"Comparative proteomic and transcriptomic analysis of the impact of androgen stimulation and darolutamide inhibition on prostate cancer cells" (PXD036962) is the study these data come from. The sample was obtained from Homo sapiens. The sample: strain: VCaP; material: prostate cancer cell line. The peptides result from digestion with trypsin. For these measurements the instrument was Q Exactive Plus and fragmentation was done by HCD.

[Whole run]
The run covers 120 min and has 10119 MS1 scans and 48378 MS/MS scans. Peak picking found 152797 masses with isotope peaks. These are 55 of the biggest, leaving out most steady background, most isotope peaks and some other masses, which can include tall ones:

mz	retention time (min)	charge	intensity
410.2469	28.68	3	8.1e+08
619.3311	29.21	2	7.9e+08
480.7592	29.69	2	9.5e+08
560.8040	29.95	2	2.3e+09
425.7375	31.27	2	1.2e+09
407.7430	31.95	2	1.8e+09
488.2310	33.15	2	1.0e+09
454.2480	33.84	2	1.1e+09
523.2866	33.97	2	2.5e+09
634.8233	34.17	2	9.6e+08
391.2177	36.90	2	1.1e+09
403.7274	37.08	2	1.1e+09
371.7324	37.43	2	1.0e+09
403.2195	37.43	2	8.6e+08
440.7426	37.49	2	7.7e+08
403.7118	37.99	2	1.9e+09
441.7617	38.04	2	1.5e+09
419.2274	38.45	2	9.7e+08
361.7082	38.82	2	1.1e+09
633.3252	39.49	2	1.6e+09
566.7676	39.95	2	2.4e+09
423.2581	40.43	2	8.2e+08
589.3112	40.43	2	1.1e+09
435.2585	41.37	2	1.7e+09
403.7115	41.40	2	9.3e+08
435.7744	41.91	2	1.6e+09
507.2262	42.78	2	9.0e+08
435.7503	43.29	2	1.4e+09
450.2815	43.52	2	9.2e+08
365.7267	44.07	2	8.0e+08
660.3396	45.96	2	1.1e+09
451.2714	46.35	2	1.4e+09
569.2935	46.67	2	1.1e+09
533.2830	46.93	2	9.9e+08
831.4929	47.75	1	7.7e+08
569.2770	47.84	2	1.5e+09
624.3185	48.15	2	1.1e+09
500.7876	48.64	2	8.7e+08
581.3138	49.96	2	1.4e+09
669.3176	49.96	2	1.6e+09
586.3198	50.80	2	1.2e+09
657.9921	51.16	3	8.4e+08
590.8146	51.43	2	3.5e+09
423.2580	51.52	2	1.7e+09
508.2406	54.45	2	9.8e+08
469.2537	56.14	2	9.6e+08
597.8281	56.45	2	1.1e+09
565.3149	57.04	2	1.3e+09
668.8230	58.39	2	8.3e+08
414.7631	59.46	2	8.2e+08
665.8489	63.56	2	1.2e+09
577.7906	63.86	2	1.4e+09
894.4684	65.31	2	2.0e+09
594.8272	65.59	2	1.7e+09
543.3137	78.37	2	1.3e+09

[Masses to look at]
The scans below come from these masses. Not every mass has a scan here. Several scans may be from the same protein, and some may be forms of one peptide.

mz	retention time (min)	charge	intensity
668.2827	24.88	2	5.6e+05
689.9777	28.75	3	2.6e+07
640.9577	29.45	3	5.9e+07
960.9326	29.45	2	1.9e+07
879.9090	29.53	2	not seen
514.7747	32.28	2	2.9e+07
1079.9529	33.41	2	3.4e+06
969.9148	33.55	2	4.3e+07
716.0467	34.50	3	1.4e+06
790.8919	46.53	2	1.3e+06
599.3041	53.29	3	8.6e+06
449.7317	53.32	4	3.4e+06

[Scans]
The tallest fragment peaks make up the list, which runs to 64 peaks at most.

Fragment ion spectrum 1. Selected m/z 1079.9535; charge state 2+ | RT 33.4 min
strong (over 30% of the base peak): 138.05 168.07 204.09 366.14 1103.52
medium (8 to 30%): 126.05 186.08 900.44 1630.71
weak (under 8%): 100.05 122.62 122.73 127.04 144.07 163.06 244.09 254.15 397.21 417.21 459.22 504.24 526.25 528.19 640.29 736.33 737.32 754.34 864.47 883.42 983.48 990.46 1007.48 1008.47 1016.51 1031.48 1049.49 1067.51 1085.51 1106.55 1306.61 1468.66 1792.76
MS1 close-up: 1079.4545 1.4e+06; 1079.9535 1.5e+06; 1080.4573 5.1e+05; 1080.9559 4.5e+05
Top hit: FLN(+1257.45)ESYK at M+1, fairly confident, 90%
Source protein: Prostatic acid phosphatase (ACP3, P15309)
Explained peaks:
138.05  ox HexNAc fragment
144.07  ox HexNAc fragment
168.07  ox HexNAc-2H2O
186.08  ox HexNAc-H2O
204.09  ox HexNAc
244.09  int NE
366.14  ox HexHexNAc
397.21  y3+
504.24  b4+
526.25  y4+
528.19  ox Hex2HexNAc
640.29  y5+
736.33  b6-H2O+
737.32  b6-NH3+
754.34  b6+
900.44  Y0+
1103.52  Y1+
1306.61  Y2+
1468.66  Y3+
1630.71  Y4+
1792.76  Y5+

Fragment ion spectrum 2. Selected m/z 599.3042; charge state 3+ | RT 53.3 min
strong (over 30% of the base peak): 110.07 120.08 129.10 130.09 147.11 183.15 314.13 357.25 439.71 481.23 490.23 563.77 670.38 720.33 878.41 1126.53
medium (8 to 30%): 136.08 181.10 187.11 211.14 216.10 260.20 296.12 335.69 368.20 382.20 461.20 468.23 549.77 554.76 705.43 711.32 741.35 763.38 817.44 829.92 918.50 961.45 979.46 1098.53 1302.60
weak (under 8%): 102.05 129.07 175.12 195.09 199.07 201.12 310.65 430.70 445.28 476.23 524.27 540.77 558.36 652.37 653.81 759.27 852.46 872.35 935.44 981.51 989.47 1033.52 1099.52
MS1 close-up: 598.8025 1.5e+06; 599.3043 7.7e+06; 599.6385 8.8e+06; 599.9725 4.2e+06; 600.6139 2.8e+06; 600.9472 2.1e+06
Top hit: HGDRSPIDTFPTDPIK, confident, 99%
Source protein: Prostatic acid phosphatase (ACP3, P15309)
Explained peaks:
110.07  Imm-H
120.08  Imm-F
129.10  y1-H2O+
130.09  y1-NH3+
147.11  y1+
183.15  int PI-CO
195.09  b2+
211.14  int PI
260.20  y2+
296.12  int PTD-H2O
314.13  int PTD
335.69  y6++
357.25  y3+
382.20  b7++
430.70  b8-H2O++
439.71  b8++
461.20  int DTFP
481.23  b9-H2O++
490.23  b9++
524.27  int PTDPI
554.76  b10-H2O++
563.77  b10++
652.37  y6-H2O+
653.81  b12-H2O++
670.38  y6+
711.32  b13-H2O++
720.33  b13++
763.38  b7+
817.44  y7+
829.92  y15++
878.41  b8+
918.50  y8+
961.45  b9-H2O+
979.46  b9+
1033.52  y9+
1098.53  a10+
1126.53  b10+

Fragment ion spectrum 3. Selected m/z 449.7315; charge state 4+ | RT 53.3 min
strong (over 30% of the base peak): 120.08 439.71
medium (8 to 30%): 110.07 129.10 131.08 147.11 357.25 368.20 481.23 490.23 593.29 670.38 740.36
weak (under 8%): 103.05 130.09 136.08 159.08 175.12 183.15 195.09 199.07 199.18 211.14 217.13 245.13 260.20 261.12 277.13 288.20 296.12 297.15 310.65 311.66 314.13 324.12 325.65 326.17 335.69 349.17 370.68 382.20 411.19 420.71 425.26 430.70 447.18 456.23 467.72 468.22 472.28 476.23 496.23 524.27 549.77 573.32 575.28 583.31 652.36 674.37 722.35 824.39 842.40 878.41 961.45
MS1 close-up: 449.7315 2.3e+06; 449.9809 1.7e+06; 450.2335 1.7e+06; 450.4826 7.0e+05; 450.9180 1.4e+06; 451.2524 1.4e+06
The same neutral mass as scan 2, in a different charge state and at about the same time. The peaks in common include that scan's b8+, b8++, b9++, y1+, y2+, y3+, y6+ and y6++.
Top hit: HGDRSPIDTFPTDPIK, confident, 99%
Source protein: Prostatic acid phosphatase (ACP3, P15309)
Explained peaks:
110.07  Imm-H
120.08  Imm-F
129.10  y1-H2O+
130.09  y1-NH3+
147.11  y1+
183.15  int PI-CO
195.09  b2+
211.14  int PI
217.13  int FP-CO
245.13  int FP
260.20  y2+
277.13  b5++
296.12  int PTD-H2O
314.13  int PTD
325.65  b6++
326.17  int PID
335.69  y6++
357.25  y3+
382.20  b7++
411.19  int PTDP
430.70  b8-H2O++
439.71  b8++
472.28  y4+
481.23  b9-H2O++
490.23  b9++
524.27  int PTDPI
573.32  y5+
652.36  y6-H2O+
670.38  y6+
878.41  b8+
961.45  b9-H2O+

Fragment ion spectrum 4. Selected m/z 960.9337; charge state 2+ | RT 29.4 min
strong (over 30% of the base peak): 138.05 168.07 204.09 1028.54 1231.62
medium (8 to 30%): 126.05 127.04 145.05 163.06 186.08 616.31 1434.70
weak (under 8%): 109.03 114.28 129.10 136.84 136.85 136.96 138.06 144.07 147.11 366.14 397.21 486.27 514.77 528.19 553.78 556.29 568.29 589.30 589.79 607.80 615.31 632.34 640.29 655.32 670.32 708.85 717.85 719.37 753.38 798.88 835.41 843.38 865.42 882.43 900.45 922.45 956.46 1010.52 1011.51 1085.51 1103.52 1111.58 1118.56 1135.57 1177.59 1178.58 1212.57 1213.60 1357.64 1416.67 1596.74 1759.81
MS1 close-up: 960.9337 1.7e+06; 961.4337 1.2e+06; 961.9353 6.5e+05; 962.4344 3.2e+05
Top hit: KFLN(+892.32)ESYK, fairly confident, 90%
Source protein: Prostatic acid phosphatase (ACP3, P15309)
Explained peaks:
129.10  y1-H2O+
138.05  ox HexNAc fragment
144.07  ox HexNAc fragment
147.11  y1+
168.07  ox HexNAc-2H2O
186.08  ox HexNAc-H2O
204.09  ox HexNAc
366.14  ox HexHexNAc
397.21  y3+
486.27  b4-NH3+
514.77  Y0++
528.19  ox Hex2HexNAc
615.31  b5-NH3+
616.31  Y1++
632.34  b5+
640.29  y5+
717.85  Y2++
719.37  b6+
753.38  y6+
798.88  Y3++
865.42  b7-NH3+
882.43  b7+
900.45  y7+
1028.54  Y0+
1231.62  Y1+
1434.70  Y2+
1596.74  Y3+

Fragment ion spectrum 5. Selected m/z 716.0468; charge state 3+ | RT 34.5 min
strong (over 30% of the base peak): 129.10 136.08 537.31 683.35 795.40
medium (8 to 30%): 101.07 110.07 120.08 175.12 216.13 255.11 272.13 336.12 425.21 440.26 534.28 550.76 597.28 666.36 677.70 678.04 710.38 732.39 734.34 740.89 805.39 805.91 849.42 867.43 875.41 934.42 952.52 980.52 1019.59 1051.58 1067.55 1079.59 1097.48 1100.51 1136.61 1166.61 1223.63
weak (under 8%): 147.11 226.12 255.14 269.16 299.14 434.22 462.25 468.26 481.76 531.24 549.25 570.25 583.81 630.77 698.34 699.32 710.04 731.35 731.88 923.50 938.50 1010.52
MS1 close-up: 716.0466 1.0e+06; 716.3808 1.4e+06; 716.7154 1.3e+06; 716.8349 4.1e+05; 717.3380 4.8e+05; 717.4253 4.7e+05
Top hit: DRPVSQPSLVGSKEEPPPAR, confident, 99%
Source protein: Serine/threonine-protein kinase WNK1 (WNK1, Q9H4A3)
Explained peaks:
101.07  Imm-Q
175.12  y1+
216.13  int SK
226.12  b4-NH3++
255.11  b2-NH3+
269.16  y5++
272.13  b2+
425.21  b8-H2O++
434.22  b8++
440.26  y4+
462.25  y8++
468.26  b4+
481.76  b9-H2O++
534.28  y10++
537.31  y5+
583.81  y11++
666.36  y6+
677.70  y19+++
678.04  y19+++ 13C
683.35  b6+
710.04  prec-H2O+++
710.38  prec-NH3+++
731.88  b14-H2O++
732.39  y14++
740.89  b14++
795.40  y7+
849.42  b8-H2O+
867.43  b8+
923.50  y8+
952.52  a9+
980.52  b9+
1010.52  y9+
1051.58  a10+
1067.55  y10+
1079.59  b10+
1136.61  b11+
1166.61  y11+
1223.63  b12+
Apparently also in the isolation window: GDYYEAHQMYR/2 at m/z 716.80, with b3+ 336.12, y4+ 597.28, y5+ 734.34, y7+ 934.42, y8+ 1097.48

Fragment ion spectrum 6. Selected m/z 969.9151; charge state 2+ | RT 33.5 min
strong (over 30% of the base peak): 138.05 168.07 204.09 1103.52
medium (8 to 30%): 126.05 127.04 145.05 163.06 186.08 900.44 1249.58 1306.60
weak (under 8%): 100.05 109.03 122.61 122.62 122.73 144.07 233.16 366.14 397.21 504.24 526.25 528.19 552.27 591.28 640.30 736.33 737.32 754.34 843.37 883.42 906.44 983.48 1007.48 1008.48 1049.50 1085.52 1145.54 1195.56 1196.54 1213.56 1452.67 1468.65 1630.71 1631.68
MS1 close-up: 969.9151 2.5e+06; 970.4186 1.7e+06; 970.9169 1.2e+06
Top hit: FLN(+1038.38)ESYK, fairly confident, 90%
Source protein: Prostatic acid phosphatase (ACP3, P15309)
Explained peaks:
138.05  ox HexNAc fragment
144.07  ox HexNAc fragment
168.07  ox HexNAc-2H2O
186.08  ox HexNAc-H2O
204.09  ox HexNAc
233.16  a2+
366.14  ox HexHexNAc
397.21  y3+
504.24  b4+
526.25  y4+
528.19  ox Hex2HexNAc
552.27  Y1++
591.28  b5+
640.30  y5+
736.33  b6-H2O+
737.32  b6-NH3+
754.34  b6+
900.44  Y0+
1103.52  Y1+
1249.58  Y1+Fuc+
1306.60  Y2+
1452.67  Y2+Fuc+
1468.65  Y3+
1630.71  Y4+

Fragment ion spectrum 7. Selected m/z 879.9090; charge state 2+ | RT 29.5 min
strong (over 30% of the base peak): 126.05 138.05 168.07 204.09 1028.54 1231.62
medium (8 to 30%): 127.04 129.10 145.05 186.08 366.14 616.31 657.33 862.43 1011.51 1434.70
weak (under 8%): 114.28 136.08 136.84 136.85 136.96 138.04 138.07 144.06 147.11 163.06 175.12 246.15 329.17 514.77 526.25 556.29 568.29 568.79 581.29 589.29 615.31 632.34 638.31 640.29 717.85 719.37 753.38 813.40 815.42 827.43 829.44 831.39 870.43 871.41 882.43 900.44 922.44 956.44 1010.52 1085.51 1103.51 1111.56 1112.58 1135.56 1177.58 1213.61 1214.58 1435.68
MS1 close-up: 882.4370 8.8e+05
Top hit: KFLN(+730.26)ESYK, fairly confident, 90%
Source protein: Prostatic acid phosphatase (ACP3, P15309)
Explained peaks:
129.10  y1-H2O+
136.08  Imm-Y
138.05  ox HexNAc fragment
144.06  ox HexNAc fragment
147.11  y1+
168.07  ox HexNAc-2H2O
186.08  ox HexNAc-H2O
204.09  ox HexNAc
366.14  ox HexHexNAc
514.77  Y0++
526.25  y4+
615.31  b5-NH3+
616.31  Y1++
632.34  b5+
640.29  y5+
717.85  Y2++
719.37  b6+
753.38  y6+
882.43  b7+
900.44  y7+
1028.54  Y0+
1231.62  Y1+
1434.70  Y2+

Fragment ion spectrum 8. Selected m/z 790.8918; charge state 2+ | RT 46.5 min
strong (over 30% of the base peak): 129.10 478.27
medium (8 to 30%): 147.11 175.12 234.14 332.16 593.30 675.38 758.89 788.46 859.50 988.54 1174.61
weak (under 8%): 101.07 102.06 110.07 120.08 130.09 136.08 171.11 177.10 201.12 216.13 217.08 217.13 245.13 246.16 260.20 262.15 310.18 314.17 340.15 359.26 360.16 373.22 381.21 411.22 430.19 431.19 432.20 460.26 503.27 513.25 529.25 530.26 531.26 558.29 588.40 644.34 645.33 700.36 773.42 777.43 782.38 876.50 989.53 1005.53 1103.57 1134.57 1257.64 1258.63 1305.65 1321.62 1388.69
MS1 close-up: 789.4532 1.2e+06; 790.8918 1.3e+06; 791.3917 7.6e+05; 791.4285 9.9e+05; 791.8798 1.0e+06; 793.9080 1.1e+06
Top hit: KM(+15.99)MADEALGSGLVSR, leaning, 80% or KMM(+15.99)ADEALGSGLVSR, doubtful, 15%
Source protein: Delta(3,5)-Delta(2,4)-dienoyl-CoA isomerase, mitochondrial (ECH1, Q13011)
Explained peaks (top candidate):
102.06  Imm-E
175.12  y1+
262.15  y2+
675.38  y7+
758.89  prec-CH4SO++
782.38  prec-NH3++
788.46  y8+
859.50  y9+
988.54  y10+
1103.57  y11+
1174.61  y12+
1305.65  y13+
1388.69  y14-CH4SO+

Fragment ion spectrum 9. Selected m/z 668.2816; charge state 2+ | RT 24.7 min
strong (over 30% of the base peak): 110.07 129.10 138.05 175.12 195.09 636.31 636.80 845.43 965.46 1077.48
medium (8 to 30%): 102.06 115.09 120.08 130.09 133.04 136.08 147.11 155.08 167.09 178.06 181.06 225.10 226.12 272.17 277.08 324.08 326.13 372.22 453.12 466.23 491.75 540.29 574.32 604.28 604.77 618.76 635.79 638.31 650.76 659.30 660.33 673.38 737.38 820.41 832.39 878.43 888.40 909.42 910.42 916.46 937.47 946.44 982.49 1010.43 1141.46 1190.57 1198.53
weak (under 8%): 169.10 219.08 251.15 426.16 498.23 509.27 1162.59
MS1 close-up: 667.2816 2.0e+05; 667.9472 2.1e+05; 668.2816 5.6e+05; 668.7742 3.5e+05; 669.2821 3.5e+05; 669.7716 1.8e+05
Top hit: GHMNYEGPGM(+15.99)AR, fairly confident, 90%
Source protein: Serine/threonine-protein kinase WNK1 (WNK1, Q9H4A3)
Explained peaks:
102.06  Imm-E
110.07  Imm-H
136.08  Imm-Y
167.09  a2+
175.12  y1+
195.09  b2+
326.13  b3+
540.29  y6-CH4SO+
604.28  y6+
832.39  y8-CH4SO+
946.44  y9-CH4SO+
1010.43  y9+
1077.48  y10-CH4SO+
1141.46  y10+

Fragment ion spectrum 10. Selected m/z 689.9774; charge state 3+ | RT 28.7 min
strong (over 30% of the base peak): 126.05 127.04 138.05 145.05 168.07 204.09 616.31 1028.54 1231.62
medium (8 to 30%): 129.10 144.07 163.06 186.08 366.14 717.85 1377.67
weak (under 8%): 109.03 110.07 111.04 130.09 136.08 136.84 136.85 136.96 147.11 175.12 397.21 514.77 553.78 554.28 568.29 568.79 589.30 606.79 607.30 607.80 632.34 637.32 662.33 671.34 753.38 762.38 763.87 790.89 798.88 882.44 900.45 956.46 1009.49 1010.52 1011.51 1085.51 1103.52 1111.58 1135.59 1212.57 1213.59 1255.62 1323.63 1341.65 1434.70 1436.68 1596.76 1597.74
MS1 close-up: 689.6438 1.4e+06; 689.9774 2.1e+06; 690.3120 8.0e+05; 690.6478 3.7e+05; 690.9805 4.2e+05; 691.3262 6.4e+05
Top hit: KFLN(+1038.38)ESYK at M+1, fairly confident, 90%
Source protein: Prostatic acid phosphatase (ACP3, P15309)
Explained peaks:
129.10  y1-H2O+
130.09  y1-NH3+
136.08  Imm-Y
138.05  ox HexNAc fragment
144.07  ox HexNAc fragment
147.11  y1+
168.07  ox HexNAc-2H2O
186.08  ox HexNAc-H2O
204.09  ox HexNAc
366.14  ox HexHexNAc
397.21  y3+
514.77  Y0++
616.31  Y1++
632.34  b5+
717.85  Y2++
753.38  y6+
790.89  Y2+Fuc++
798.88  Y3++
882.44  b7+
900.45  y7+
1028.54  Y0+
1231.62  Y1+
1377.67  Y1+Fuc+
1434.70  Y2+
1596.76  Y3+

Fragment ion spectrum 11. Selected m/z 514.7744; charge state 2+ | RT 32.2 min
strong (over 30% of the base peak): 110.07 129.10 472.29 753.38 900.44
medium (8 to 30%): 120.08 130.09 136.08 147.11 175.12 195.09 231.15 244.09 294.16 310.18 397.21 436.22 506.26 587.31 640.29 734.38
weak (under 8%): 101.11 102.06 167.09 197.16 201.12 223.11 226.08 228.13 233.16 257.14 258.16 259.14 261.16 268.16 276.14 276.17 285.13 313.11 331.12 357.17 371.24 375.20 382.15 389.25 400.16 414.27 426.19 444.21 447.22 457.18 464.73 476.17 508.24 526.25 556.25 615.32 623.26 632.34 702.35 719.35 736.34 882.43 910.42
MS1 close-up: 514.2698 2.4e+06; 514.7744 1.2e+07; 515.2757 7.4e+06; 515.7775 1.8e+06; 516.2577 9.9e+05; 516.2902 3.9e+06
Top hit: KFLNESYK, confident, 99%
Source protein: Prostatic acid phosphatase (ACP3, P15309)
Explained peaks:
101.11  a1+
102.06  Imm-E
120.08  Imm-F
129.10  y1-H2O+
130.09  y1-NH3+
136.08  Imm-Y
147.11  y1+
226.08  int NE-H2O
228.13  int LN
233.16  int FL-CO
244.09  int NE
258.16  b2-H2O+
259.14  b2-NH3+
261.16  int FL
276.17  b2+
310.18  y2+
313.11  int NES-H2O
331.12  int NES
357.17  int LNE
371.24  b3-H2O+
375.20  int FLN
389.25  b3+
397.21  y3+
444.21  int LNES
506.26  prec-NH3++
508.24  y4-H2O+
526.25  y4+
615.32  b5-NH3+
623.26  y5-NH3+
632.34  b5+
640.29  y5+
702.35  b6-NH3+
753.38  y6+
882.43  b7+
900.44  y7+

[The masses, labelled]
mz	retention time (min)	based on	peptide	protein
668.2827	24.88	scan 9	GHMNYEGPGM(+15.99)AR	WNK1
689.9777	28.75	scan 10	KFLN(+1038.38)ESYK at M+1	ACP3
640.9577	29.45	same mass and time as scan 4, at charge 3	KFLN(+892.32)ESYK	ACP3
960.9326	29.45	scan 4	KFLN(+892.32)ESYK	ACP3
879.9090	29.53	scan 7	KFLN(+730.26)ESYK	ACP3
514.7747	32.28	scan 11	KFLNESYK	ACP3
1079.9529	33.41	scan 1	FLN(+1257.45)ESYK at M+1	ACP3
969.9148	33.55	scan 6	FLN(+1038.38)ESYK	ACP3
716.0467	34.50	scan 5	DRPVSQPSLVGSKEEPPPAR	WNK1
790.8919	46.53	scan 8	KM(+15.99)MADEALGSGLVSR (site uncertain)	ECH1
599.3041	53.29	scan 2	HGDRSPIDTFPTDPIK	ACP3
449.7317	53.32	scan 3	HGDRSPIDTFPTDPIK	ACP3

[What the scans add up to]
- Scans 1, 2, 3, 4, 6, 7, 10 and 11: 3 peptides of Prostatic acid phosphatase (ACP3, P15309). These scans cover residues 44-59 and 91-98 of its 386 residues.
- Scans 5 and 9: 2 peptides of Serine/threonine-protein kinase WNK1 (WNK1, Q9H4A3). These scans cover residues 163-182 and 2272-2283 of its 2382 residues.